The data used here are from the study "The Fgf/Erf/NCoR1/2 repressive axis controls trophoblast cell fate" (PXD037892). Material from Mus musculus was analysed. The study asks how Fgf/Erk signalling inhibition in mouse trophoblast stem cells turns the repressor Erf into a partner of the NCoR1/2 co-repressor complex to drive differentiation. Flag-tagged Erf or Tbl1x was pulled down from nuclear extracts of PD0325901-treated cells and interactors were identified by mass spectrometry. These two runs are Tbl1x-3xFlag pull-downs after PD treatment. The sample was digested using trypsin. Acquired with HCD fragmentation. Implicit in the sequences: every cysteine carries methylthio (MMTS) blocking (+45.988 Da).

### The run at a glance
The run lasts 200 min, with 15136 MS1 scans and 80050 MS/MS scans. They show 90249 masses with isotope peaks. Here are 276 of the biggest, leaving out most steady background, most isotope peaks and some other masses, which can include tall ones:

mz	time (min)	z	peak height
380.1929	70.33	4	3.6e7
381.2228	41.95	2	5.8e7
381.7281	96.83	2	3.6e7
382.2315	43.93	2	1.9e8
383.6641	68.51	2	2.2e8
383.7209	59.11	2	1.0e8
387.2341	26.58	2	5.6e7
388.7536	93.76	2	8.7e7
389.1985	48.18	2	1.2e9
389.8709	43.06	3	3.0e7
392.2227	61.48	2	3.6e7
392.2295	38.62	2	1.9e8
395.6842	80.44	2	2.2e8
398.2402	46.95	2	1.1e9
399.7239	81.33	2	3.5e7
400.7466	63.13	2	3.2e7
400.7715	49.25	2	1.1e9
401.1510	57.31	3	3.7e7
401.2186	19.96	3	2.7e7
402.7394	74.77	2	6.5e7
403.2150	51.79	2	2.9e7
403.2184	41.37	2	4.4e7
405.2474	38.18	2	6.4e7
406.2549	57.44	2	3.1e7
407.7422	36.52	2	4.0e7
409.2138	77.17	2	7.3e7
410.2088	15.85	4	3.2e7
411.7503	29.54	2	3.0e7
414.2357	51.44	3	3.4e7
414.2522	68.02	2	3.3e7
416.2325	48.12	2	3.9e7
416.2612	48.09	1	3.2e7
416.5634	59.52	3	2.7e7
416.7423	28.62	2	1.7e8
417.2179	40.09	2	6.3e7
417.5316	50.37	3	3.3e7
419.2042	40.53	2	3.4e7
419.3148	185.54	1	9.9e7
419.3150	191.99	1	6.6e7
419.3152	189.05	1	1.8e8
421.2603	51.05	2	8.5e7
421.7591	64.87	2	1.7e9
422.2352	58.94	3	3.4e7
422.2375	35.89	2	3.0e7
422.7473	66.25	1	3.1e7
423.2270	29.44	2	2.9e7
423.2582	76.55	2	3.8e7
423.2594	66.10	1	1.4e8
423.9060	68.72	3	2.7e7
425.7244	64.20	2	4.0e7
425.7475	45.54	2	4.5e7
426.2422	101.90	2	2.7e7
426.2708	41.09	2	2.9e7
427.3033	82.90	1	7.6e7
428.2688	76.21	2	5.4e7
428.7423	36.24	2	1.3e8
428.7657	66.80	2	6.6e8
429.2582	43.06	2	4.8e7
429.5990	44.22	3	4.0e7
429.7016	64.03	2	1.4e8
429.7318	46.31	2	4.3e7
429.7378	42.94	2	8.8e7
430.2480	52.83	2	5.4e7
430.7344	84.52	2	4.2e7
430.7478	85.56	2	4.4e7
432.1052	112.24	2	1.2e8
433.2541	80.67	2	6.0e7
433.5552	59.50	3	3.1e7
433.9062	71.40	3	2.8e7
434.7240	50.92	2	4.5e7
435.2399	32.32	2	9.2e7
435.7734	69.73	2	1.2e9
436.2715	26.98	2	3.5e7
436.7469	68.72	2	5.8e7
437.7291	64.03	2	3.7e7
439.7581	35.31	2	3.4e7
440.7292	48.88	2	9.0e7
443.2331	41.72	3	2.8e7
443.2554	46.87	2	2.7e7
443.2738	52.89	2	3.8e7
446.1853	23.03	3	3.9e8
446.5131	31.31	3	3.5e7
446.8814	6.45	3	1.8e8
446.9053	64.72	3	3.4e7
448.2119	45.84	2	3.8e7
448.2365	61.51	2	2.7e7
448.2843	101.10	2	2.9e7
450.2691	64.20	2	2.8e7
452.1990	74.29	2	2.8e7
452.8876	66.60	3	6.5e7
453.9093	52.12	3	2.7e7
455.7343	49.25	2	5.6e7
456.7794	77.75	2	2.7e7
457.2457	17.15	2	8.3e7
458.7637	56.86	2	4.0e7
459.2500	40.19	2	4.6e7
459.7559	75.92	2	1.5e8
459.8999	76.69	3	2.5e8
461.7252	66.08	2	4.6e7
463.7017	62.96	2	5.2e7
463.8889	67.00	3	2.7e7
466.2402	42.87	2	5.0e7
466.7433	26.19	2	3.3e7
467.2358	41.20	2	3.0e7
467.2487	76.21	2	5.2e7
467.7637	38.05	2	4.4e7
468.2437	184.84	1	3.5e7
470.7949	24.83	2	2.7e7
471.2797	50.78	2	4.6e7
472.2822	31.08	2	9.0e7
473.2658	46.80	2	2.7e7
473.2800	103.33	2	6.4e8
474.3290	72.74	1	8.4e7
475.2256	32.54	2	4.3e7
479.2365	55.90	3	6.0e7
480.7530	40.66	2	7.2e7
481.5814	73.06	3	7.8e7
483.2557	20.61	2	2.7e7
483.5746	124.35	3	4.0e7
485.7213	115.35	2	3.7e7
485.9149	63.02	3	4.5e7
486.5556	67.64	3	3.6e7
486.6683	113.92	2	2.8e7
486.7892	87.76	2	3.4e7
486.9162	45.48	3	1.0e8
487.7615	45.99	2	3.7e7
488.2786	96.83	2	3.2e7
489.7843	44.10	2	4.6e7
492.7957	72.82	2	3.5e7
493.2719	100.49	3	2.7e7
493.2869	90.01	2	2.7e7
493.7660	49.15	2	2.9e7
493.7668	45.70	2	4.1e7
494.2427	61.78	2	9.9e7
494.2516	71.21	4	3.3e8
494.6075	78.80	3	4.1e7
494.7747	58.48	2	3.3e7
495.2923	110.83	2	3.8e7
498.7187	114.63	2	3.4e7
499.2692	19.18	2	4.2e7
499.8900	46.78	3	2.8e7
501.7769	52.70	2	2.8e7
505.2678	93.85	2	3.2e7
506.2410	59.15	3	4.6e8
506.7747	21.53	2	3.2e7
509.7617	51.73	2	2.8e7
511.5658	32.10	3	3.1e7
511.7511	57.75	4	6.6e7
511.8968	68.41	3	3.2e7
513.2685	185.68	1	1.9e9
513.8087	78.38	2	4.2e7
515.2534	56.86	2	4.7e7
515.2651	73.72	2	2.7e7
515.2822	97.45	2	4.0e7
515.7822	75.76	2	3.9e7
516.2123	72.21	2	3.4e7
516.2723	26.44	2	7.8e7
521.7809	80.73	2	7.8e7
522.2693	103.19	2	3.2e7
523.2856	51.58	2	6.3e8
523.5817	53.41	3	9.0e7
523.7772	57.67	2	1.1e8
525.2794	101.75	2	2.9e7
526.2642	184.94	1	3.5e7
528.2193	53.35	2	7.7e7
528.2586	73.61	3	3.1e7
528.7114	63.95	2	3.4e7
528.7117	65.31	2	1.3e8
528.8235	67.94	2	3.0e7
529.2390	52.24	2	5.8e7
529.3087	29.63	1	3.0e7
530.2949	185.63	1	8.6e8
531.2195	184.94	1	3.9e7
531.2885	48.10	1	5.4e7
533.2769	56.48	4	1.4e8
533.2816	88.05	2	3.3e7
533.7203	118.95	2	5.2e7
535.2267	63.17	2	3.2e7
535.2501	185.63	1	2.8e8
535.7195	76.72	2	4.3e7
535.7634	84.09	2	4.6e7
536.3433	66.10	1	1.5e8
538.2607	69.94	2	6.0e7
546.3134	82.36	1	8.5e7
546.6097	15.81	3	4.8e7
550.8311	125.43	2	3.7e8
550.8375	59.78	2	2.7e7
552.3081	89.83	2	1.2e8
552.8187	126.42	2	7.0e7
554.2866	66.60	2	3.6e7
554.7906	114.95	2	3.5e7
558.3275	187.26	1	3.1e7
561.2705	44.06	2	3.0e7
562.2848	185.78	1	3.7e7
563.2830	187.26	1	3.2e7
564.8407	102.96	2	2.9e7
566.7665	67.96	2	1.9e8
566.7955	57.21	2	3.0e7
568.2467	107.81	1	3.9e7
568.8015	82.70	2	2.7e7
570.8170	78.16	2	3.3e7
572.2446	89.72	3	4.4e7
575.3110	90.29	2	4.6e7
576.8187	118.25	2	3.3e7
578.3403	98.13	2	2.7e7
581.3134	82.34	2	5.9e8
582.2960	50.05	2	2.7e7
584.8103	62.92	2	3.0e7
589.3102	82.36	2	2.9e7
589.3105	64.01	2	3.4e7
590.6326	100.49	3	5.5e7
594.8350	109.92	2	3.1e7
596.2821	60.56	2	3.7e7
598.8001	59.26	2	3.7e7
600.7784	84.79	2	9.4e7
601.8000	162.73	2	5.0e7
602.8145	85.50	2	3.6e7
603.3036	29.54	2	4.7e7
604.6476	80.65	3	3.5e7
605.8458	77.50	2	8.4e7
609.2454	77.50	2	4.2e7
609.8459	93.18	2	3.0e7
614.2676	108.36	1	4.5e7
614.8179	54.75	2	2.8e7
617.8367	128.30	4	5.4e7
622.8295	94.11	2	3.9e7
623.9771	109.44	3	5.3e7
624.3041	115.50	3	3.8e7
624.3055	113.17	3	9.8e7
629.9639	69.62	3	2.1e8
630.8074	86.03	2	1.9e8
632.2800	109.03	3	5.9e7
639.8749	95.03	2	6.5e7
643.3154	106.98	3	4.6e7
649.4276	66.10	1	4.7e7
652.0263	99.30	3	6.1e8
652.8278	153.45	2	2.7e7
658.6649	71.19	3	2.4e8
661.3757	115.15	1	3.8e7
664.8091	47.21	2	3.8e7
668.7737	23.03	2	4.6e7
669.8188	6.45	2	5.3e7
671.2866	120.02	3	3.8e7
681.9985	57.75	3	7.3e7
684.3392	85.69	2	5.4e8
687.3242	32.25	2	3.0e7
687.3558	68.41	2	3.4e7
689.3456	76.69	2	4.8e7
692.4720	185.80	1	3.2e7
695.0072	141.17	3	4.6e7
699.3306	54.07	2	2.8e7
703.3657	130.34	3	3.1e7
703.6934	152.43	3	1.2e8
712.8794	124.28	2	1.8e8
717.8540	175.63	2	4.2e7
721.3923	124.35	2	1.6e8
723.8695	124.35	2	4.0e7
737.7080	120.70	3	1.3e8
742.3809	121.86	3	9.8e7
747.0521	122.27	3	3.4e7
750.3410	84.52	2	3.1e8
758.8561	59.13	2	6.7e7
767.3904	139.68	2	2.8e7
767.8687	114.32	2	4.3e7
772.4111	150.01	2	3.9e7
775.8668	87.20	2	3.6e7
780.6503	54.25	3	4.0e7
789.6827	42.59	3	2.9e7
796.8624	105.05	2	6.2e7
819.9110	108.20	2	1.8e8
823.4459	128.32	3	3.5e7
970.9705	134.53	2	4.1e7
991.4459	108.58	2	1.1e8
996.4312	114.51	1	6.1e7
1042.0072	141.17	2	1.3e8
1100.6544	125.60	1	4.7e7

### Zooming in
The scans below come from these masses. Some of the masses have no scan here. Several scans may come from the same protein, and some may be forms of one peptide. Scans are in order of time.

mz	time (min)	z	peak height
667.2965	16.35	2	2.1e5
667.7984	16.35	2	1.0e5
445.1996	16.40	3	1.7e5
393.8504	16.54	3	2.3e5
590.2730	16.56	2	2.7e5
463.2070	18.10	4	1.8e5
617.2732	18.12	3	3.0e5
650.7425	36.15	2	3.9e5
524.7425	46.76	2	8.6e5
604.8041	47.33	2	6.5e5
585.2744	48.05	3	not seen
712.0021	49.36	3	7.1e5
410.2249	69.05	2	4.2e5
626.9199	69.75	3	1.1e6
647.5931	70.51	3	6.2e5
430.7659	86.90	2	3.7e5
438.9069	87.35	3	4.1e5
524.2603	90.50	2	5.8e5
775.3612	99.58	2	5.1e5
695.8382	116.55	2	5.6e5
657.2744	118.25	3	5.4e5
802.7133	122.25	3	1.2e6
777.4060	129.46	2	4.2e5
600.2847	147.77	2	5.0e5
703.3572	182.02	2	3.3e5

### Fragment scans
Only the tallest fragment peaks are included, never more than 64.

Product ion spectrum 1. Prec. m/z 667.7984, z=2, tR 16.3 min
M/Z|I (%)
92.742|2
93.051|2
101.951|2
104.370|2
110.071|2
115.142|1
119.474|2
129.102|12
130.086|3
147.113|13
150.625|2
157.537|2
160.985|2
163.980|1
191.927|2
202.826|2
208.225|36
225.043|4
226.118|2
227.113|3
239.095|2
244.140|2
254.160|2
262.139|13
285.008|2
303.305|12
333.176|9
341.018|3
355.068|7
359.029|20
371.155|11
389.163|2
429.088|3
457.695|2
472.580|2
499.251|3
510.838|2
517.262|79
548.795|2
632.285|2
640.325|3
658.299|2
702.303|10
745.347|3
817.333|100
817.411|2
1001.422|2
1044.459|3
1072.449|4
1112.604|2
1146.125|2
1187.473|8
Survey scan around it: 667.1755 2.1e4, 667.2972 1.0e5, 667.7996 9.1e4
Candidate sequences:
  SREEAEDPSADK selected as M+1 (almost certain, 99%)
Fragment assignments:
| m/z | ion |
|---|---|
| 147.11 | y_1 |
| 262.14 | y_2 |
| 333.18 | y_3 |
| 517.26 | y_5 |
| 632.29 | y_6 |
| 244.14 | b_2 |
| 702.30 | b_6 |
| 817.33 | b_7 |
| 457.70 | b_8(2+) |
| 1001.42 | b_9 |
| 1072.45 | b_10 |
| 1187.47 | b_11 |
| 129.10 | y_1-18 |
| 130.09 | y_1-17 |
| 499.25 | y_5-18 |
| 227.11 | b_2-17 |
| 1044.46 | a_10 |
| 658.30 | p-18(2+) |
| 371.16 | internal DPSA |

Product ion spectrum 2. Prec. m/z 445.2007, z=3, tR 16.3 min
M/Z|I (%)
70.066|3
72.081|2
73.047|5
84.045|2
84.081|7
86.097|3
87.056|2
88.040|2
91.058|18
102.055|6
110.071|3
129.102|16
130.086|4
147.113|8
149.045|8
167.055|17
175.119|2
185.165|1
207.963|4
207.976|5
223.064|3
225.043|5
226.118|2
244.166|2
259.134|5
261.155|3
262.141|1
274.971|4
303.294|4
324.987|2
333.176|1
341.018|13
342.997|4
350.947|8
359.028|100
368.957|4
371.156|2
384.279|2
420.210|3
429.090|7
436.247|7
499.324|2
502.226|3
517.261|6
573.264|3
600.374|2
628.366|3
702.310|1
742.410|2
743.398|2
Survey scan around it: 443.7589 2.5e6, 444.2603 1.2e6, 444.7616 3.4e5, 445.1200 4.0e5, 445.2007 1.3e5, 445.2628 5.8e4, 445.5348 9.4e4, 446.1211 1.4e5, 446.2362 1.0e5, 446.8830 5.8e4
Candidate sequences:
  SREEAEDPSADK (highly likely, 90%)
Fragment assignments:
| m/z | ion |
|---|---|
| 147.11 | y_1 |
| 262.14 | y_2 |
| 333.18 | y_3 |
| 420.21 | y_4 |
| 517.26 | y_5 |
| 259.13 | y_5(2+) |
| 502.23 | b_4 |
| 573.26 | b_5 |
| 702.31 | b_6 |
| 129.10 | y_1-18 |
| 130.09 | y_1-17 |
| 70.07 | imm. P |
| 84.05 | imm. E-18 |
| 84.08 | imm. K-17 |
| 88.04 | imm. D |
| 102.06 | imm. E |

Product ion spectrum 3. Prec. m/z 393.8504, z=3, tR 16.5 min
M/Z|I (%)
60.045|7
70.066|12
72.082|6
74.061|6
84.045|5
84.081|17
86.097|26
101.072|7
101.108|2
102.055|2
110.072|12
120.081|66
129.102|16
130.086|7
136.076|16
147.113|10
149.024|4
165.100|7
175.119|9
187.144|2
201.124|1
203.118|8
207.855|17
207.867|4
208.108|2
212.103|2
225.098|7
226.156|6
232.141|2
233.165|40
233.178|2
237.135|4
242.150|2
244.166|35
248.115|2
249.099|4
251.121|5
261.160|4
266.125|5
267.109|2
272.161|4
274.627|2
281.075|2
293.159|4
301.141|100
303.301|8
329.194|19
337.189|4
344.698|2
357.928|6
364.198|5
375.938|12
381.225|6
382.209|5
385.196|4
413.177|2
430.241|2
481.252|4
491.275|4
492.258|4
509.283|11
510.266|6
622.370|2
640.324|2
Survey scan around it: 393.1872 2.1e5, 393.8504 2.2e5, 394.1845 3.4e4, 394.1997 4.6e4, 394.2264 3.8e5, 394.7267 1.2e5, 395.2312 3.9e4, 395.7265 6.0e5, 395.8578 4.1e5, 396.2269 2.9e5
Candidate sequences:
  SHSTYSSTPGR (highly likely, 95%)
Fragment assignments:
| m/z | ion |
|---|---|
| 175.12 | y_1 |
| 232.14 | y_2 |
| 329.19 | y_3 |
| 165.10 | y_3(2+) |
| 430.24 | y_4 |
| 225.10 | b_2 |
| 413.18 | b_4 |
| 60.05 | a_1 |
| 70.07 | imm. P |
| 74.06 | imm. T |
| 110.07 | imm. H |
| 136.08 | imm. Y |

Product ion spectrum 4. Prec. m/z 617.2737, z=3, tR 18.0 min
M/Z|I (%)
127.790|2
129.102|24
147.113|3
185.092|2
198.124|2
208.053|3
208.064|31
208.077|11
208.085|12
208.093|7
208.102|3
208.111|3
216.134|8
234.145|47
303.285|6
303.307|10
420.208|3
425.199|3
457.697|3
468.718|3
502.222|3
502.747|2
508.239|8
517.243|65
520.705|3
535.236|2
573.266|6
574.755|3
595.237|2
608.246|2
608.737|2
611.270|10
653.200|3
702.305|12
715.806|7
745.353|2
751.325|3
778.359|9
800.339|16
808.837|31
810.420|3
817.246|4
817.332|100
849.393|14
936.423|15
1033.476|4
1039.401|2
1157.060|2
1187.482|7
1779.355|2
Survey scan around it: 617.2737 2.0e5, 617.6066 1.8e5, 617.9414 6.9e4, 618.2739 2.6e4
Relative to scan 2, this peptide measures about 516.22 Da heavier. The peaks in common include scan 2's b_4, b_5, b_6 and y_1. Moved by the same mass, divided by the ion's charge: that scan's y_2 to 778.36 (y_7 here), y_3 to 849.39 (y_8 here), y_4 to 936.42 (y_9 here), y_5 to 1033.48 (y_10 here), y_5(2+) to 517.24 (y_10(2+) here).
Candidate sequences:
  SREEAEDPSADKDADSK (almost certain, 99%)
Fragment assignments:
| m/z | ion |
|---|---|
| 147.11 | y_1 |
| 234.15 | y_2 |
| 420.21 | y_4 |
| 535.24 | y_5 |
| 778.36 | y_7 |
| 849.39 | y_8 |
| 425.20 | y_8(2+) |
| 936.42 | y_9 |
| 468.72 | y_9(2+) |
| 1033.48 | y_10 |
| 517.24 | y_10(2+) |
| 574.76 | y_11(2+) |
| 502.22 | b_4 |
| 573.27 | b_5 |
| 702.31 | b_6 |
| 817.33 | b_7 |
| 457.70 | b_8(2+) |
| 1187.48 | b_11 |
| 715.81 | b_13(2+) |
| 751.33 | b_14(2+) |
| 808.84 | b_15(2+) |
| 129.10 | y_1-18 |
| 216.13 | y_2-18 |
| 508.24 | y_10-18(2+) |
| 611.27 | p-18(3+) |
| 185.09 | internal PS |

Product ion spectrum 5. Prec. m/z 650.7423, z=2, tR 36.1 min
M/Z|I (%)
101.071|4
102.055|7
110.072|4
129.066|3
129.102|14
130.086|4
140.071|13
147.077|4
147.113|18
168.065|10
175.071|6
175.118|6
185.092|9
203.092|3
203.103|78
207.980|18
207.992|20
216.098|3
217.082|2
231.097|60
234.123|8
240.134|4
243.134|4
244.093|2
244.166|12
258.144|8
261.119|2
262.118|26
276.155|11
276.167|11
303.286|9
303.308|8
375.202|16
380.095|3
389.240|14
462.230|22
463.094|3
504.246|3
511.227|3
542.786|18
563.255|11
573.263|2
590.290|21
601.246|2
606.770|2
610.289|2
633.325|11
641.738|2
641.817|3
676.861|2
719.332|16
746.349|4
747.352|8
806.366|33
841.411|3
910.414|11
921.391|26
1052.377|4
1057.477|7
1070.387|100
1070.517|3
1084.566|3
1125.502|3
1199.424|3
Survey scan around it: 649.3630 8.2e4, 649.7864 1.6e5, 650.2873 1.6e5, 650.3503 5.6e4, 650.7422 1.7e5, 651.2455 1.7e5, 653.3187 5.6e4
Candidate sequences:
  TECDSEQGETR (almost certain, 99%)
Fragment assignments:
| m/z | ion |
|---|---|
| 175.12 | y_1 |
| 276.17 | y_2 |
| 462.23 | y_4 |
| 590.29 | y_5 |
| 719.33 | y_6 |
| 806.37 | y_7 |
| 921.39 | y_8 |
| 1070.39 | y_9 |
| 1199.42 | y_10 |
| 231.10 | b_2 |
| 380.10 | b_3 |
| 573.26 | y_5-17 |
| 1052.38 | y_9-18 |
| 203.10 | a_2 |
| 641.74 | p-18(2+) |
| 217.08 | internal SE |
| 101.07 | imm. Q |
| 102.06 | imm. E |

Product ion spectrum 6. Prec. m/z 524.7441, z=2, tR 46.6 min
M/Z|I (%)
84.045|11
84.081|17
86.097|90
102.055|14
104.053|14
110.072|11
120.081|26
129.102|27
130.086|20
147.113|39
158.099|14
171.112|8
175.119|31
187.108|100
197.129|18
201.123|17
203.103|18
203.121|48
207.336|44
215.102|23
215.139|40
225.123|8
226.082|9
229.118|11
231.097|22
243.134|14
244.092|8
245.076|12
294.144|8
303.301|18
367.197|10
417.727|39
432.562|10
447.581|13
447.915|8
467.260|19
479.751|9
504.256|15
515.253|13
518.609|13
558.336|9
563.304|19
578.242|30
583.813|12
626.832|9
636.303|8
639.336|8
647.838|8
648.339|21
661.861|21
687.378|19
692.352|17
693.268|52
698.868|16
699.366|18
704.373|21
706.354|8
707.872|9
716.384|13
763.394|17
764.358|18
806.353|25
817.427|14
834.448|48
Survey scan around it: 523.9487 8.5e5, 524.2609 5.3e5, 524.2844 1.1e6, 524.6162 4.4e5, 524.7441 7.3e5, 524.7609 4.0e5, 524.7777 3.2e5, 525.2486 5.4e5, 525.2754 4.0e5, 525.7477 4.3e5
Candidate sequences:
  ELLDSDNDK (almost certain, 99%)
Fragment assignments:
| m/z | ion |
|---|---|
| 147.11 | y_1 |
| 578.24 | y_5 |
| 693.27 | y_6 |
| 806.35 | y_7 |
| 243.13 | b_2 |
| 129.10 | y_1-18 |
| 130.09 | y_1-17 |
| 225.12 | b_2-18 |
| 102.06 | a_1 |
| 215.14 | a_2 |
| 84.05 | imm. E-18 |
| 84.08 | imm. K-17 |
| 86.10 | imm. L/I |

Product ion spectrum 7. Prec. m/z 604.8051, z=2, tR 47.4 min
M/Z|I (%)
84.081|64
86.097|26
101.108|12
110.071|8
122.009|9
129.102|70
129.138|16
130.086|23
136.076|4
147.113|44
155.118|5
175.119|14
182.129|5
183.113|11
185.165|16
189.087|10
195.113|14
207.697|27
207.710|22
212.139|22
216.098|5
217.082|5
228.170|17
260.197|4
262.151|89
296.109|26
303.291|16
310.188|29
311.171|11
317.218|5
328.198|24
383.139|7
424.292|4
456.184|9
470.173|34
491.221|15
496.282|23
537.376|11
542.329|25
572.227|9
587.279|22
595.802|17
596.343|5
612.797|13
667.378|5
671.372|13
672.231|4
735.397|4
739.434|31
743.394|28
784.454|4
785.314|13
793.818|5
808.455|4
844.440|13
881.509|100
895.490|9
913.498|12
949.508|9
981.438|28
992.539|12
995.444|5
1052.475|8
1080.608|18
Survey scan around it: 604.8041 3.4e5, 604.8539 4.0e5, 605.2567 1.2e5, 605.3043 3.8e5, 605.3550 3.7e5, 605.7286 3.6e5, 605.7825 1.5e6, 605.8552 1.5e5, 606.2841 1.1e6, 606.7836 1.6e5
Candidate sequences:
  SKVPLVDSSCK (more likely than not, 65%)
Fragment assignments:
| m/z | ion |
|---|---|
| 147.11 | y_1 |
| 296.11 | y_2 |
| 383.14 | y_3 |
| 470.17 | y_4 |
| 739.43 | b_7 |
| 913.50 | b_9 |
| 129.10 | y_1-18 |
| 130.09 | y_1-17 |
| 808.46 | b_8-18 |
| 895.49 | b_9-18 |
| 595.80 | p-18(2+) |
| 84.08 | imm. K-17 |
| 86.10 | imm. L/I |
| 101.11 | imm. K |
Probably mixed in: KAQPLEGPAGLK/2 at m/z 604.85, with y_2 260.20, y_3 317.22, b_3 328.20, y_6 542.33, b_6 667.38, y_7 671.37, y_8 784.45, y_9 881.51, b_10 949.51, y_11 1080.61

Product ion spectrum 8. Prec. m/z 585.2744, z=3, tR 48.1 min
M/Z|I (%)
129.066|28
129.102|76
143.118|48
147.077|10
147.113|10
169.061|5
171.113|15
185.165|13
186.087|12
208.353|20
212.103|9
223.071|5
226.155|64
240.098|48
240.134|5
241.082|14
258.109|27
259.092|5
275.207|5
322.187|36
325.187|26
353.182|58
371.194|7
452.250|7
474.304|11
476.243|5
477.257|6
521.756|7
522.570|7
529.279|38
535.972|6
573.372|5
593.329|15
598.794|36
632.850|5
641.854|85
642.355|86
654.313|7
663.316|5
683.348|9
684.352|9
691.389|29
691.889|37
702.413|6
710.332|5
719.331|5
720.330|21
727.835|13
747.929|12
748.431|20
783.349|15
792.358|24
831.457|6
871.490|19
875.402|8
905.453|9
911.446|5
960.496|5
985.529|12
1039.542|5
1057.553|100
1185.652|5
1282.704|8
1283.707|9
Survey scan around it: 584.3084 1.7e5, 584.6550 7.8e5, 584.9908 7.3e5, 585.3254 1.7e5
Candidate sequences:
  GLEEEPGHGKPEGDFR (almost certain, 99%)
Fragment assignments:
| m/z | ion |
|---|---|
| 322.19 | y_2 |
| 720.33 | y_6 |
| 905.45 | y_8 |
| 521.76 | y_9(2+) |
| 598.79 | y_11(2+) |
| 663.32 | y_12(2+) |
| 727.84 | y_13(2+) |
| 792.36 | y_14(2+) |
| 171.11 | b_2 |
| 654.31 | y_12-18(2+) |
| 783.35 | y_14-18(2+) |
| 143.12 | a_2 |

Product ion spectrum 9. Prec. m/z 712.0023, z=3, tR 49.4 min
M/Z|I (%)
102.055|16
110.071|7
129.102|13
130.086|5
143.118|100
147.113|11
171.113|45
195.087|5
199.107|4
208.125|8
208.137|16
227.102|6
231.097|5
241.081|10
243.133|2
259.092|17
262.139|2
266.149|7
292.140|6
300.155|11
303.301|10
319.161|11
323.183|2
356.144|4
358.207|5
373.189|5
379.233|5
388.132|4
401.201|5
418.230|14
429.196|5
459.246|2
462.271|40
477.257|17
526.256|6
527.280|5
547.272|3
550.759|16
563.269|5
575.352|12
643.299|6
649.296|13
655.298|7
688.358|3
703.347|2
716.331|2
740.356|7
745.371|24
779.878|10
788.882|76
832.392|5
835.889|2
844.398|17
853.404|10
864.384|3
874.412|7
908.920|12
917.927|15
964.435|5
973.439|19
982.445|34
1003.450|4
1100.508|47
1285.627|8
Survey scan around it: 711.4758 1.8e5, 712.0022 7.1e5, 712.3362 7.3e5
Candidate sequences:
  GLEEEPGHGKPEEPTEVGDK (almost certain, 99%)
Fragment assignments:
| m/z | ion |
|---|---|
| 147.11 | y_1 |
| 262.14 | y_2 |
| 319.16 | y_3 |
| 418.23 | y_4 |
| 547.27 | y_5 |
| 745.37 | y_7 |
| 373.19 | y_7(2+) |
| 874.41 | y_8 |
| 1003.45 | y_9 |
| 1100.51 | y_10 |
| 550.76 | y_10(2+) |
| 1285.63 | y_12 |
| 740.36 | y_14(2+) |
| 788.88 | y_15(2+) |
| 853.40 | y_16(2+) |
| 917.93 | y_17(2+) |
| 982.45 | y_18(2+) |
| 171.11 | b_2 |
| 300.16 | b_3 |
| 429.20 | b_4 |
| 655.30 | b_6 |
| 129.10 | y_1-18 |
| 130.09 | y_1-17 |
| 401.20 | y_4-17 |
| 779.88 | y_15-18(2+) |
| 844.40 | y_16-18(2+) |
| 908.92 | y_17-18(2+) |
| 973.44 | y_18-18(2+) |
| 143.12 | a_2 |
| 195.09 | internal GH |
| 199.11 | internal PT |
| 227.10 | internal EP |
| 231.10 | internal TE |
| 241.08 | internal EE-18 |
| 243.13 | internal LE |
| 259.09 | internal EE |
| 292.14 | internal PGH |
| 323.18 | internal HGK |
| 356.14 | internal EEP |
| 388.13 | internal EEE |
| 477.26 | internal PGHGK |
| 102.06 | imm. E |
| 110.07 | imm. H |

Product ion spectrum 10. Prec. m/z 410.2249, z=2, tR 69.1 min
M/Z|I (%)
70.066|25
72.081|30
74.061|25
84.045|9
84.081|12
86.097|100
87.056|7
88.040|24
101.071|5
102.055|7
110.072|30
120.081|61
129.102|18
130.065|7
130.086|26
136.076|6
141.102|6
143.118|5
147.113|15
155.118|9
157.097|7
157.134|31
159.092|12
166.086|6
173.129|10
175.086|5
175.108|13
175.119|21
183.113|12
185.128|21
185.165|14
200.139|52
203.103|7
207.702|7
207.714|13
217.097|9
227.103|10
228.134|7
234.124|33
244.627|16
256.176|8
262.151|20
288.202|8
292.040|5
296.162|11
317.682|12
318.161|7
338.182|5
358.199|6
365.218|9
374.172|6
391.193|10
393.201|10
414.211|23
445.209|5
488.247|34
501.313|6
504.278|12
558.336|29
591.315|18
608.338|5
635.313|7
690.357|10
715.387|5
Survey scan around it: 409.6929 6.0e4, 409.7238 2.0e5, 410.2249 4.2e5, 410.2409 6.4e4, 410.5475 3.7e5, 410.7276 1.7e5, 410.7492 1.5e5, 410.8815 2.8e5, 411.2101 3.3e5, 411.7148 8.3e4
Candidate sequences:
  NFGNVLR (more likely than not, 80%)
  ALFPESR (less likely, 10%)
Different peptides fit this precursor.
Fragment assignments under the best match:
| m/z | ion |
|---|---|
| 175.12 | y_1 |
| 288.20 | y_2 |
| 501.31 | y_4 |
| 558.34 | y_5 |
| 87.06 | a_1 |
| 234.12 | a_2 |
| 72.08 | imm. V |
| 86.10 | imm. L/I |
| 120.08 | imm. F |

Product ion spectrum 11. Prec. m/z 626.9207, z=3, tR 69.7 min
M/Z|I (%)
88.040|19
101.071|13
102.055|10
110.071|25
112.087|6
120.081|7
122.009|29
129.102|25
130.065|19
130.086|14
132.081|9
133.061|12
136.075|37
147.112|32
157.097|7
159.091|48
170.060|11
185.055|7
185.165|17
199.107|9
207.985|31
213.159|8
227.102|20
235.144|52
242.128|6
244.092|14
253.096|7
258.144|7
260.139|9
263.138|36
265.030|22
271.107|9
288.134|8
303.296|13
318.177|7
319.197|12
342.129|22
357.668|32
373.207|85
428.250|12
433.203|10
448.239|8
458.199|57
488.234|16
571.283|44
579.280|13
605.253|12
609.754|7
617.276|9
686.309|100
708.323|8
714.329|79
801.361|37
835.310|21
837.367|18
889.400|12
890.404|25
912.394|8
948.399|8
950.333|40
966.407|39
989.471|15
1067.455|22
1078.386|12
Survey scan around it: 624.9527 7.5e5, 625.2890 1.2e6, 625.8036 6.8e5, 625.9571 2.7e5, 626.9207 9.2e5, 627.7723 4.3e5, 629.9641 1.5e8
Candidate sequences:
  RGEDIDCDQSPEDPEK (almost certain, 99%)
Fragment assignments:
| m/z | ion |
|---|---|
| 147.11 | y_1 |
| 373.21 | y_3 |
| 488.23 | y_4 |
| 617.28 | y_5 |
| 714.33 | y_6 |
| 357.67 | y_6(2+) |
| 801.36 | y_7 |
| 458.20 | b_4 |
| 571.28 | b_5 |
| 686.31 | b_6 |
| 835.31 | b_7 |
| 950.33 | b_8 |
| 1078.39 | b_9 |
| 129.10 | y_1-18 |
| 130.09 | y_1-17 |
| 258.14 | y_2-18 |
| 912.39 | y_8-17 |
| 199.11 | internal PE-28 |
| 227.10 | internal PE |
| 244.09 | internal DQ |
| 265.03 | internal DC |
| 342.13 | internal PED |
| 88.04 | imm. D |
| 101.07 | imm. Q |
| 102.06 | imm. E |
| 112.09 | imm. R-17 |

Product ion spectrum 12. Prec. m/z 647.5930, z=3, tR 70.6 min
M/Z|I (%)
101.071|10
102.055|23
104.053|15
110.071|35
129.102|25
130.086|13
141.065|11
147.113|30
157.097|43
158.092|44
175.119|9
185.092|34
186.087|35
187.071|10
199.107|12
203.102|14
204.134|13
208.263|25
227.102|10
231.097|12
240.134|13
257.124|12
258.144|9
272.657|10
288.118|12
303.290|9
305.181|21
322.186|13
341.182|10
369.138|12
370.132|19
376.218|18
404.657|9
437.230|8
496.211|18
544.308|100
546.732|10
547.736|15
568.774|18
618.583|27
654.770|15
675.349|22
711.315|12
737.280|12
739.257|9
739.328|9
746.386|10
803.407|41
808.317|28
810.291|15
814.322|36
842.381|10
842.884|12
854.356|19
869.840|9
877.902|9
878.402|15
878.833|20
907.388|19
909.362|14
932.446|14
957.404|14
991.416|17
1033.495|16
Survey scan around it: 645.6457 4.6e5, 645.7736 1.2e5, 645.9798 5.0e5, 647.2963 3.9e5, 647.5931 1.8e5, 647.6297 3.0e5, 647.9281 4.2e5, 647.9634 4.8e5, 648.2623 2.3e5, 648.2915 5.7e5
Candidate sequences:
  SPEGCLSETHDSSSMAEK (almost certain, 99%)
Fragment assignments:
| m/z | ion |
|---|---|
| 147.11 | y_1 |
| 739.33 | y_7 |
| 854.36 | y_8 |
| 991.42 | y_9 |
| 496.21 | y_9(2+) |
| 546.73 | y_10(2+) |
| 654.77 | y_12(2+) |
| 711.32 | y_13(2+) |
| 814.32 | y_15(2+) |
| 618.58 | y_17(3+) |
| 185.09 | b_2 |
| 129.10 | y_1-18 |
| 130.09 | y_1-17 |
| 258.14 | y_2-18 |
| 869.84 | y_16-18(2+) |
| 157.10 | a_2 |
| 102.06 | imm. E |
| 104.05 | imm. M |
| 110.07 | imm. H |

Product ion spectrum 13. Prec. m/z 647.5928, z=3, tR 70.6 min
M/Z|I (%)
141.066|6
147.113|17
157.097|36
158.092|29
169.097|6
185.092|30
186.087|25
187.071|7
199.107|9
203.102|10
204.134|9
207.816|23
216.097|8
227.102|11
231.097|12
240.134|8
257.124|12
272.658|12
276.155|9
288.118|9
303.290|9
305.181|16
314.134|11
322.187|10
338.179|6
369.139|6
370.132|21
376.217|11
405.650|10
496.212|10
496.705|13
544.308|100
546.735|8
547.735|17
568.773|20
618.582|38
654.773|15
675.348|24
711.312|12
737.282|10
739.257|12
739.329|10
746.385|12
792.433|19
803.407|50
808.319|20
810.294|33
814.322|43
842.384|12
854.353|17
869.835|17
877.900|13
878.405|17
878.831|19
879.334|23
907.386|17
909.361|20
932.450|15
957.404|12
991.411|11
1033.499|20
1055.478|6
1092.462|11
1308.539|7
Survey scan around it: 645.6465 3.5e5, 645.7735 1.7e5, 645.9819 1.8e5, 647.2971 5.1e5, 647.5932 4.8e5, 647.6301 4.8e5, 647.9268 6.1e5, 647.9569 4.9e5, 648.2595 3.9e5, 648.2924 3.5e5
The same precursor as scan 12 and at about the same time. Recurring here: scan 12's y_8, y_9, y_9(2+), y_10(2+), y_12(2+), y_13(2+), y_15(2+) and y_17(3+).
Candidate sequences:
  SPEGCLSETHDSSSMAEK (almost certain, 99%)
Fragment assignments:
| m/z | ion |
|---|---|
| 147.11 | y_1 |
| 276.16 | y_2 |
| 739.33 | y_7 |
| 854.35 | y_8 |
| 991.41 | y_9 |
| 496.21 | y_9(2+) |
| 1092.46 | y_10 |
| 546.74 | y_10(2+) |
| 1308.54 | y_12 |
| 654.77 | y_12(2+) |
| 711.31 | y_13(2+) |
| 814.32 | y_15(2+) |
| 618.58 | y_17(3+) |
| 185.09 | b_2 |
| 314.13 | b_3 |
| 869.84 | y_16-18(2+) |
| 157.10 | a_2 |

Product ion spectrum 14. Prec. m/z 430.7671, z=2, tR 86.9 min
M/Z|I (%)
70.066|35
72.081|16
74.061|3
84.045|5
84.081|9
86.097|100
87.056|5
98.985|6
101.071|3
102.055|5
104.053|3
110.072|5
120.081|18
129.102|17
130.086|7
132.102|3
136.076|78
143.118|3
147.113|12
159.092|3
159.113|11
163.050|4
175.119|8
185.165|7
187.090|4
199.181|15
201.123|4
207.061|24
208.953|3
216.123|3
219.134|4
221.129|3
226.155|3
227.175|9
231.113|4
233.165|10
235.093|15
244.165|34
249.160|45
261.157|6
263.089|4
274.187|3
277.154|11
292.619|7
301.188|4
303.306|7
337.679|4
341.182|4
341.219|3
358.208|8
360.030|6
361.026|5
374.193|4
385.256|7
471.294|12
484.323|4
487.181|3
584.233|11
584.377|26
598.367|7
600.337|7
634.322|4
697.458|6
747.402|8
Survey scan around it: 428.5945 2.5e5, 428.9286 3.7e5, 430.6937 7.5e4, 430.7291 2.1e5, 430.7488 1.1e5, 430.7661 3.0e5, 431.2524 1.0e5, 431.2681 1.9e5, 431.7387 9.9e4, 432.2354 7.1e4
Candidate sequences:
  YLLLNPK (highly likely, 95%)
Fragment assignments:
| m/z | ion |
|---|---|
| 147.11 | y_1 |
| 244.17 | y_2 |
| 358.21 | y_3 |
| 471.29 | y_4 |
| 584.38 | y_5 |
| 697.46 | y_6 |
| 277.15 | b_2 |
| 129.10 | y_1-18 |
| 130.09 | y_1-17 |
| 226.16 | y_2-18 |
| 341.18 | y_3-17 |
| 600.34 | b_5-17 |
| 249.16 | a_2 |
| 199.18 | internal LL-28 |
| 227.18 | internal LL |
| 341.22 | internal LLN |
| 70.07 | imm. P |
| 84.08 | imm. K-17 |
| 86.10 | imm. L/I |
| 87.06 | imm. N |
| 136.08 | imm. Y |

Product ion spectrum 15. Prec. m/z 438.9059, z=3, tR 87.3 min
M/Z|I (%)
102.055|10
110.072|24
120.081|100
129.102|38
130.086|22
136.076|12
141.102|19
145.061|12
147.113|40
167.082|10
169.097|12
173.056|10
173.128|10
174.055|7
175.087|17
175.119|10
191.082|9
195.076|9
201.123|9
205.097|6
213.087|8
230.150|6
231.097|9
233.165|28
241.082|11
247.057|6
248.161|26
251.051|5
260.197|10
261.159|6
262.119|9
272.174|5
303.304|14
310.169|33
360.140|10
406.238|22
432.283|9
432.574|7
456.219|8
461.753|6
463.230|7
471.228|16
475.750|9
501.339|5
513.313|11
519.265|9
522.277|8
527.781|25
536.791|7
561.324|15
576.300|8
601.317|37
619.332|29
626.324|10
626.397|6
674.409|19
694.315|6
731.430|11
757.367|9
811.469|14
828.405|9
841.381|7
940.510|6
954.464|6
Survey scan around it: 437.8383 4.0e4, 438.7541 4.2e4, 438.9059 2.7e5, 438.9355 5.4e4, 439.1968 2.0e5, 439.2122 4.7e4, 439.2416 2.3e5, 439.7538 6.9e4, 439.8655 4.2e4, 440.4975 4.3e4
Candidate sequences:
  LFNEHIEALTK (almost certain, 99%)
Fragment assignments:
| m/z | ion |
|---|---|
| 147.11 | y_1 |
| 248.16 | y_2 |
| 432.28 | y_4 |
| 561.32 | y_5 |
| 674.41 | y_6 |
| 811.47 | y_7 |
| 406.24 | y_7(2+) |
| 940.51 | y_8 |
| 527.78 | y_9(2+) |
| 601.32 | y_10(2+) |
| 261.16 | b_2 |
| 954.46 | b_8 |
| 129.10 | y_1-18 |
| 130.09 | y_1-17 |
| 230.15 | y_2-18 |
| 461.75 | y_8-18(2+) |
| 519.27 | y_9-17(2+) |
| 233.17 | a_2 |
| 262.12 | internal FN |
| 102.06 | imm. E |
| 110.07 | imm. H |
| 120.08 | imm. F |

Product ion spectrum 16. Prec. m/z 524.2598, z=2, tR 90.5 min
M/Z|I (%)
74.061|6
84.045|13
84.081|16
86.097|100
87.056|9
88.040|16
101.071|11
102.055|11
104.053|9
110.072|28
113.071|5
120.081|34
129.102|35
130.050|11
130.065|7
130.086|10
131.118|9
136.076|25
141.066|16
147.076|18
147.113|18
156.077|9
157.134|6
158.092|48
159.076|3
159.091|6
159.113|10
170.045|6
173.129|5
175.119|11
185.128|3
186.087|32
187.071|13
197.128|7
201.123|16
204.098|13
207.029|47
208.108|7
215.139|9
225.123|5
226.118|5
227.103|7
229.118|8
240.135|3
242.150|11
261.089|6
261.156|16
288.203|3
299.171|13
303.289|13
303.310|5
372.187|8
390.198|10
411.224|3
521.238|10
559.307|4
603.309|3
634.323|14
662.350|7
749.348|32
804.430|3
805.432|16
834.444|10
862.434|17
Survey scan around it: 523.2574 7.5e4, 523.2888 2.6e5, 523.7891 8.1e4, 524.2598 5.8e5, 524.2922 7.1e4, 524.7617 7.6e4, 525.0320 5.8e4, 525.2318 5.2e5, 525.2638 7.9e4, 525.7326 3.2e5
Candidate sequences:
  NALDLMENK (almost certain, 99%)
Fragment assignments:
| m/z | ion |
|---|---|
| 147.11 | y_1 |
| 261.16 | y_2 |
| 390.20 | y_3 |
| 521.24 | y_4 |
| 634.32 | y_5 |
| 749.35 | y_6 |
| 862.43 | y_7 |
| 186.09 | b_2 |
| 299.17 | b_3 |
| 129.10 | y_1-18 |
| 130.09 | y_1-17 |
| 372.19 | y_3-18 |
| 87.06 | a_1 |
| 158.09 | a_2 |
| 84.05 | imm. E-18 |
| 84.08 | imm. K-17 |
| 86.10 | imm. L/I |
| 88.04 | imm. D |
| 102.06 | imm. E |
| 104.05 | imm. M |

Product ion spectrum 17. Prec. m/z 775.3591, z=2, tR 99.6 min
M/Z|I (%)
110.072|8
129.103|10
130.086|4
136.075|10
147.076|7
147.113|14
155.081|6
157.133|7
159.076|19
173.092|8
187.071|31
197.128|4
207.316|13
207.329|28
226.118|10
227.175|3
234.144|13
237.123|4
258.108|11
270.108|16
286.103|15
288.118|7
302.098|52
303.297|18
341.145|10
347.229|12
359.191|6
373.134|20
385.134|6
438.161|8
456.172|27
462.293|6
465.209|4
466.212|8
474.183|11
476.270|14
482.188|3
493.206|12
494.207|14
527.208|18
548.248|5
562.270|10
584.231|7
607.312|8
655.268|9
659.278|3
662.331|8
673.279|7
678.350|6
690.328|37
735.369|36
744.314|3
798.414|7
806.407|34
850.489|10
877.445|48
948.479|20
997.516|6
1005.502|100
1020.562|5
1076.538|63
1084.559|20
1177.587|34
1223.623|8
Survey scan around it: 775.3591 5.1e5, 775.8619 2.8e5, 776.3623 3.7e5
Candidate sequences:
  DADATAGAAAGAMELSK (almost certain, 99%)
Fragment assignments:
| m/z | ion |
|---|---|
| 147.11 | y_1 |
| 234.14 | y_2 |
| 347.23 | y_3 |
| 476.27 | y_4 |
| 607.31 | y_5 |
| 678.35 | y_6 |
| 735.37 | y_7 |
| 806.41 | y_8 |
| 877.45 | y_9 |
| 948.48 | y_10 |
| 1005.50 | y_11 |
| 1076.54 | y_12 |
| 1177.59 | y_13 |
| 187.07 | b_2 |
| 302.10 | b_3 |
| 373.13 | b_4 |
| 474.18 | b_5 |
| 673.28 | b_8 |
| 744.31 | b_9 |
| 129.10 | y_1-18 |
| 130.09 | y_1-17 |
| 456.17 | b_5-18 |
| 527.21 | b_6-18 |
| 584.23 | b_7-18 |
| 655.27 | b_8-18 |
| 159.08 | a_2 |
| 155.08 | internal AT-18 |
| 173.09 | internal AT |
| 258.11 | internal ADA |
| 270.11 | internal DAT-18 |
| 288.12 | internal DAT |

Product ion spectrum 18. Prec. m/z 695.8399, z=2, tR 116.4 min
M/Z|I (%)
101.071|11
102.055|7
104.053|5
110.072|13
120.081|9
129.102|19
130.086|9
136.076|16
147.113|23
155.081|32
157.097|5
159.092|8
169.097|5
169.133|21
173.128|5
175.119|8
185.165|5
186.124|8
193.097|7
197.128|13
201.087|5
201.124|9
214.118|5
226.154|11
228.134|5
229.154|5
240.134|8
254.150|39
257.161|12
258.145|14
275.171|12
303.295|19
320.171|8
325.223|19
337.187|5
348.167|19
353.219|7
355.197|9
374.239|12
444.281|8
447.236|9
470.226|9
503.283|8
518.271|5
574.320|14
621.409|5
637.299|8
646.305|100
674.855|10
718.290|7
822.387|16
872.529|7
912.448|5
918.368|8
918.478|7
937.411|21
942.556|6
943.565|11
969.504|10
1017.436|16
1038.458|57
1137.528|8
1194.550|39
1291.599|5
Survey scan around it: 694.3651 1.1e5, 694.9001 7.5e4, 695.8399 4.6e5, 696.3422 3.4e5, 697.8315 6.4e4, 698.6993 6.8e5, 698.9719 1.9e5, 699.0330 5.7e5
Candidate sequences:
  VPGVTDCVAEVQK (almost certain, 99%)
Fragment assignments:
| m/z | ion |
|---|---|
| 147.11 | y_1 |
| 275.17 | y_2 |
| 374.24 | y_3 |
| 503.28 | y_4 |
| 574.32 | y_5 |
| 822.39 | y_7 |
| 937.41 | y_8 |
| 1038.46 | y_9 |
| 1137.53 | y_10 |
| 1194.55 | y_11 |
| 1291.60 | y_12 |
| 646.31 | y_12(2+) |
| 197.13 | b_2 |
| 254.15 | b_3 |
| 353.22 | b_4 |
| 718.29 | b_7 |
| 1017.44 | b_10 |
| 129.10 | y_1-18 |
| 130.09 | y_1-17 |
| 257.16 | y_2-18 |
| 258.15 | y_2-17 |
| 637.30 | y_12-18(2+) |
| 169.13 | a_2 |
| 226.15 | a_3 |
| 325.22 | a_4 |
| 155.08 | internal PG |
| 157.10 | internal GV |
| 173.13 | internal VT-28 |
| 201.09 | internal AE |
| 201.12 | internal VT |
| 228.13 | internal VQ |
| 355.20 | internal PGVT |
| 470.23 | internal PGVTD |
| 101.07 | imm. Q |
| 102.06 | imm. E |

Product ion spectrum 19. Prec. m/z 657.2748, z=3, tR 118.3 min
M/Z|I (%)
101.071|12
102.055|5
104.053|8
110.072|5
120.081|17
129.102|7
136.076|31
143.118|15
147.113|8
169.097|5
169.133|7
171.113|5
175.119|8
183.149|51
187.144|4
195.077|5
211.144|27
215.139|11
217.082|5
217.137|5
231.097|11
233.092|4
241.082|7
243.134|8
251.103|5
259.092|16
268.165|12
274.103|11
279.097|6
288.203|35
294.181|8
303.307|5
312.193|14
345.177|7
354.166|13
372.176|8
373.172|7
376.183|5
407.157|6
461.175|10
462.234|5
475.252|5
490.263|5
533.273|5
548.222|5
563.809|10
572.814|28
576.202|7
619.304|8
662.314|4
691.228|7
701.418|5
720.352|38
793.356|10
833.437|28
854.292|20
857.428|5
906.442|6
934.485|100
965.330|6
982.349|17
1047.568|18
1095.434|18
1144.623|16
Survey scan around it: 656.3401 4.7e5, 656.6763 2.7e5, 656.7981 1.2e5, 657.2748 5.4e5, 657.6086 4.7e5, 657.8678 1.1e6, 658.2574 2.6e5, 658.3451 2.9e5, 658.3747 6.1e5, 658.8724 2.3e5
Candidate sequences:
  EELMSEGVIQYDDHCR (almost certain, 99%)
Fragment assignments:
| m/z | ion |
|---|---|
| 175.12 | y_1 |
| 461.18 | y_3 |
| 576.20 | y_4 |
| 691.23 | y_5 |
| 854.29 | y_6 |
| 982.35 | y_7 |
| 1095.43 | y_8 |
| 548.22 | y_8(2+) |
| 259.09 | b_2 |
| 372.18 | b_3 |
| 965.33 | y_7-17 |
| 241.08 | b_2-18 |
| 354.17 | b_3-18 |
| 102.06 | a_1 |
| 231.10 | a_2 |
| 274.10 | internal SEG |
| 373.17 | internal SEGV |
| 407.16 | internal QYD |
| 101.07 | imm. Q |
| 104.05 | imm. M |
| 110.07 | imm. H |
| 136.08 | imm. Y |
Probably mixed in: GLPITITESDIR/2 at m/z 657.87, with b_2 171.11, b_3 268.17, y_2 288.20, y_4 490.26, y_5 619.30, y_6 720.35, y_7 833.44, y_8 934.49, y_9 1047.57, y_10 1144.62

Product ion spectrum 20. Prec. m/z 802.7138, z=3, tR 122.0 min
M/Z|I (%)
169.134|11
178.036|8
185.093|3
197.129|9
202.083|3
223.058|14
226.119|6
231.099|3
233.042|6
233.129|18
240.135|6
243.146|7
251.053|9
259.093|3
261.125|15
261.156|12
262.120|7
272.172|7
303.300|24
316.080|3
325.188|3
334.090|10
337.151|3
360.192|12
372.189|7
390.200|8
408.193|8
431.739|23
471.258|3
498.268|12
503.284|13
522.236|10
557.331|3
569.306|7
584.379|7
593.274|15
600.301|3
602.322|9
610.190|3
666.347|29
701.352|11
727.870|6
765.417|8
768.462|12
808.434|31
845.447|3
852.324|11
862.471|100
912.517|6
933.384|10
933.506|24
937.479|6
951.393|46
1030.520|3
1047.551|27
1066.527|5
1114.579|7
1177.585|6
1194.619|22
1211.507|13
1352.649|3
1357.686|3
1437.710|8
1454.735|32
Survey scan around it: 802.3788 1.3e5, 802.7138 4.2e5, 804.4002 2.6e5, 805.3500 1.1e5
Candidate sequences:
  CTTEENKVPYFNAPVYLENK selected as M+1 (almost certain, 99%)
Fragment assignments:
| m/z | ion |
|---|---|
| 261.16 | y_2 |
| 390.20 | y_3 |
| 503.28 | y_4 |
| 666.35 | y_5 |
| 765.42 | y_6 |
| 862.47 | y_7 |
| 431.74 | y_7(2+) |
| 933.51 | y_8 |
| 1047.55 | y_9 |
| 1194.62 | y_10 |
| 1357.69 | y_11 |
| 1454.74 | y_12 |
| 727.87 | y_12(2+) |
| 251.05 | b_2 |
| 610.19 | b_5 |
| 852.32 | b_7 |
| 951.39 | b_8 |
| 1211.51 | b_10 |
| 243.15 | y_2-18 |
| 372.19 | y_3-18 |
| 845.45 | y_7-17 |
| 1030.52 | y_9-17 |
| 1177.59 | y_10-17 |
| 1437.71 | y_12-17 |
| 233.04 | b_2-18 |
| 334.09 | b_3-18 |
| 933.38 | b_8-18 |
| 223.06 | a_2 |
| 169.13 | internal VP-28 |
| 197.13 | internal VP |
| 231.10 | internal TE |
| 233.13 | internal PY-28 |
| 259.09 | internal EE |
| 261.13 | internal PY |
| 262.12 | internal FN |
| 360.19 | internal VPY |
| 408.19 | internal PYF |
| 471.26 | internal ENKV |
| 522.24 | internal PYFN |
| 593.27 | internal PYFNA |
| 602.32 | internal PVYLE |

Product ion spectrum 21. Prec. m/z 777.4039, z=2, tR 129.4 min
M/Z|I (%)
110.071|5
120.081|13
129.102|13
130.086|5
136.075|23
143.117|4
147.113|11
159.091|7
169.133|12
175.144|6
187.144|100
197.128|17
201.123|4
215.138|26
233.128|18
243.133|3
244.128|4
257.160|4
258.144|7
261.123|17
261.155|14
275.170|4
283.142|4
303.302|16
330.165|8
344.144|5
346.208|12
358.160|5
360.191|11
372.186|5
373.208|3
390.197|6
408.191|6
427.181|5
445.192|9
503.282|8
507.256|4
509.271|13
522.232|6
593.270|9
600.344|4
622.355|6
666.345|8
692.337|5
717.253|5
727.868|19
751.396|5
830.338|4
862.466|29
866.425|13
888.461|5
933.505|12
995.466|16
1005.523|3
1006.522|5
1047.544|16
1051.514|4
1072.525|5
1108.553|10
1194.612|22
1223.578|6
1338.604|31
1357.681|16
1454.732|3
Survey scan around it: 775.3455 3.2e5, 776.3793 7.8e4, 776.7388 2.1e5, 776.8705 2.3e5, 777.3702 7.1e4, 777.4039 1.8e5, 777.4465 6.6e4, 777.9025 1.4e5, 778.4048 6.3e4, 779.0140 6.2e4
Candidate sequences:
  VPYFNAPVYLENK (almost certain, 99%)
Fragment assignments:
| m/z | ion |
|---|---|
| 147.11 | y_1 |
| 261.16 | y_2 |
| 390.20 | y_3 |
| 503.28 | y_4 |
| 666.35 | y_5 |
| 862.47 | y_7 |
| 933.51 | y_8 |
| 1047.54 | y_9 |
| 1194.61 | y_10 |
| 1357.68 | y_11 |
| 1454.73 | y_12 |
| 727.87 | y_12(2+) |
| 197.13 | b_2 |
| 360.19 | b_3 |
| 507.26 | b_4 |
| 692.34 | b_6 |
| 888.46 | b_8 |
| 1051.51 | b_9 |
| 129.10 | y_1-18 |
| 130.09 | y_1-17 |
| 244.13 | y_2-17 |
| 372.19 | y_3-18 |
| 169.13 | a_2 |
| 283.14 | internal NAP |
| 408.19 | internal PYF |
| 522.23 | internal PYFN |
| 593.27 | internal PYFNA |
| 120.08 | imm. F |
| 136.08 | imm. Y |

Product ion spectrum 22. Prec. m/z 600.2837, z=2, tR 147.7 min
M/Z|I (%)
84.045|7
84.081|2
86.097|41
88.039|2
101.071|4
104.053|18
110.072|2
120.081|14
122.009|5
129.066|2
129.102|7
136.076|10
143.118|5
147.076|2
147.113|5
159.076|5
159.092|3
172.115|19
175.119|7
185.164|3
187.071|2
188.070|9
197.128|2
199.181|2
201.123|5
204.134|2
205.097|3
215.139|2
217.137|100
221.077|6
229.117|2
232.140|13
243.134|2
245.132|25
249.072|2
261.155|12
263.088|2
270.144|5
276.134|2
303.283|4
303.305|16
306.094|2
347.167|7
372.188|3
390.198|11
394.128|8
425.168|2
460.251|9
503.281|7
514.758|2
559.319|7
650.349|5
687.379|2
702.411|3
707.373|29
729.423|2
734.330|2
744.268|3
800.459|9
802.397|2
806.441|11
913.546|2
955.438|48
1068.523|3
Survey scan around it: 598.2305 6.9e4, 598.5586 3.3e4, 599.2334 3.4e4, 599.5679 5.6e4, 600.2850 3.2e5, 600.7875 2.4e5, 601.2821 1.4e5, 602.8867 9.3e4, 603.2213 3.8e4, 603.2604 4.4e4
Candidate sequences:
  MICVGFLEGGK (almost certain, 99%)
Fragment assignments:
| m/z | ion |
|---|---|
| 147.11 | y_1 |
| 204.13 | y_2 |
| 261.16 | y_3 |
| 390.20 | y_4 |
| 503.28 | y_5 |
| 650.35 | y_6 |
| 707.37 | y_7 |
| 806.44 | y_8 |
| 955.44 | y_9 |
| 1068.52 | y_10 |
| 245.13 | b_2 |
| 394.13 | b_3 |
| 129.10 | y_1-18 |
| 372.19 | y_4-18 |
| 217.14 | a_2 |
| 159.08 | internal EG-28 |
| 187.07 | internal EG |
| 205.10 | internal GF |
| 215.14 | internal LE-28 |
| 221.08 | internal CV-28 |
| 243.13 | internal LE |
| 249.07 | internal CV |
| 263.09 | internal IC |
| 306.09 | internal CVG |
| 84.05 | imm. E-18 |
| 84.08 | imm. K-17 |
| 86.10 | imm. L/I |
| 104.05 | imm. M |
| 120.08 | imm. F |

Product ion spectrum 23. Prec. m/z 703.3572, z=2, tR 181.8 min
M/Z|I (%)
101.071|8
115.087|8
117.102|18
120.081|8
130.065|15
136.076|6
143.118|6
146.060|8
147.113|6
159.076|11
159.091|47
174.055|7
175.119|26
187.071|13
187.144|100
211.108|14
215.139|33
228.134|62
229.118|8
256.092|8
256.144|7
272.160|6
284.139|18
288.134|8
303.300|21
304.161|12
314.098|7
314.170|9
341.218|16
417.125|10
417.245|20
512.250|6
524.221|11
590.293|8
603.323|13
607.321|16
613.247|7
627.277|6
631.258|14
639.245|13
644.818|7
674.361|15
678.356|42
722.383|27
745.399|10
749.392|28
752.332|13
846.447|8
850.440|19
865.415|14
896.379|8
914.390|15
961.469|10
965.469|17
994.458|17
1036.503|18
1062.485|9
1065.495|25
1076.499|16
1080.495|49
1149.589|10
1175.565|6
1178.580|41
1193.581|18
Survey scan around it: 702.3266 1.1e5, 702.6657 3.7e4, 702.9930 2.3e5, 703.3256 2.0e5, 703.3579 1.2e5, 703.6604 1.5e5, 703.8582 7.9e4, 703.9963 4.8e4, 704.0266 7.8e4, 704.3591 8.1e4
Candidate sequences:
  VQLAELIDCLDK (almost certain, 99%)
Fragment assignments:
| m/z | ion |
|---|---|
| 147.11 | y_1 |
| 524.22 | y_4 |
| 639.25 | y_5 |
| 752.33 | y_6 |
| 865.42 | y_7 |
| 994.46 | y_8 |
| 1065.50 | y_9 |
| 1178.58 | y_10 |
| 228.13 | b_2 |
| 341.22 | b_3 |
| 644.82 | y_11-18(2+) |
| 211.11 | b_2-17 |
| 314.17 | internal LAE |
| 101.07 | imm. Q |

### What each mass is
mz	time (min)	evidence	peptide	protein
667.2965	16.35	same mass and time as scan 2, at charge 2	SREEAEDPSADK	Bptf
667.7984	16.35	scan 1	SREEAEDPSADK selected as M+1	Bptf
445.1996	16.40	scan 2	SREEAEDPSADK	Bptf
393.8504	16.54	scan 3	SHSTYSSTPGR	Bptf
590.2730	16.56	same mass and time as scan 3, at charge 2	SHSTYSSTPGR	Bptf
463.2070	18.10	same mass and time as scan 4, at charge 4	SREEAEDPSADKDADSK	Bptf
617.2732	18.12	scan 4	SREEAEDPSADKDADSK	Bptf
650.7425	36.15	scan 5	TECDSEQGETR	Bptf
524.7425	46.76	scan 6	ELLDSDNDK	Bptf
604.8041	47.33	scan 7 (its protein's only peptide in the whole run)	SKVPLVDSSCK (uncertain)	Mageb4, if the peptide is right (rests on one peptide)
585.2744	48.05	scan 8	GLEEEPGHGKPEGDFR	a variant or close relative of Bptf
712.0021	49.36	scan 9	GLEEEPGHGKPEEPTEVGDK	Bptf
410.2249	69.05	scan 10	NFGNVLR (uncertain)	Bptf, if the peptide is right
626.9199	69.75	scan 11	RGEDIDCDQSPEDPEK	Bptf
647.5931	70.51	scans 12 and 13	SPEGCLSETHDSSSMAEK	Bptf
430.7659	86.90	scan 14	YLLLNPK	Tcerg1
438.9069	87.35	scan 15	LFNEHIEALTK	Tcerg1
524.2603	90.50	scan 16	NALDLMENK	Nmt1 (or a close relative)
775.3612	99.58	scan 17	DADATAGAAAGAMELSK	Bptf
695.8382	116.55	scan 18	VPGVTDCVAEVQK	Bptf
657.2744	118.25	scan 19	EELMSEGVIQYDDHCR	Bptf
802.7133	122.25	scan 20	CTTEENKVPYFNAPVYLENK selected as M+1	Gar1
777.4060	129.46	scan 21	VPYFNAPVYLENK	Gar1
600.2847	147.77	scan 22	MICVGFLEGGK	Trypsin (P00761) of Sus scrofa (or a close relative), a contaminant
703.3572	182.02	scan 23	VQLAELIDCLDK	Bptf

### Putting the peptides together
- Scans 1, 2, 3, 4, 5, 6, 8, 9, 11, 12, 13, 17, 18, 19 and 23: 13 peptides of Bromodomain PHD finger transcription factor (Bptf, A2A654) or of its close relatives. Scan 10 may belong here too.
- Scans 14 and 15: 2 peptides of Transcription elongation regulator 1 (Tcerg1, Q8CGF7). These scans cover residues 696-702 and 947-957 of its 1100 residues.
- Scans 20 and 21: 2 peptides of H/ACA ribonucleoprotein complex subunit 1 (Gar1, Q9CY66). These scans cover residues 99-118 of its 231 residues.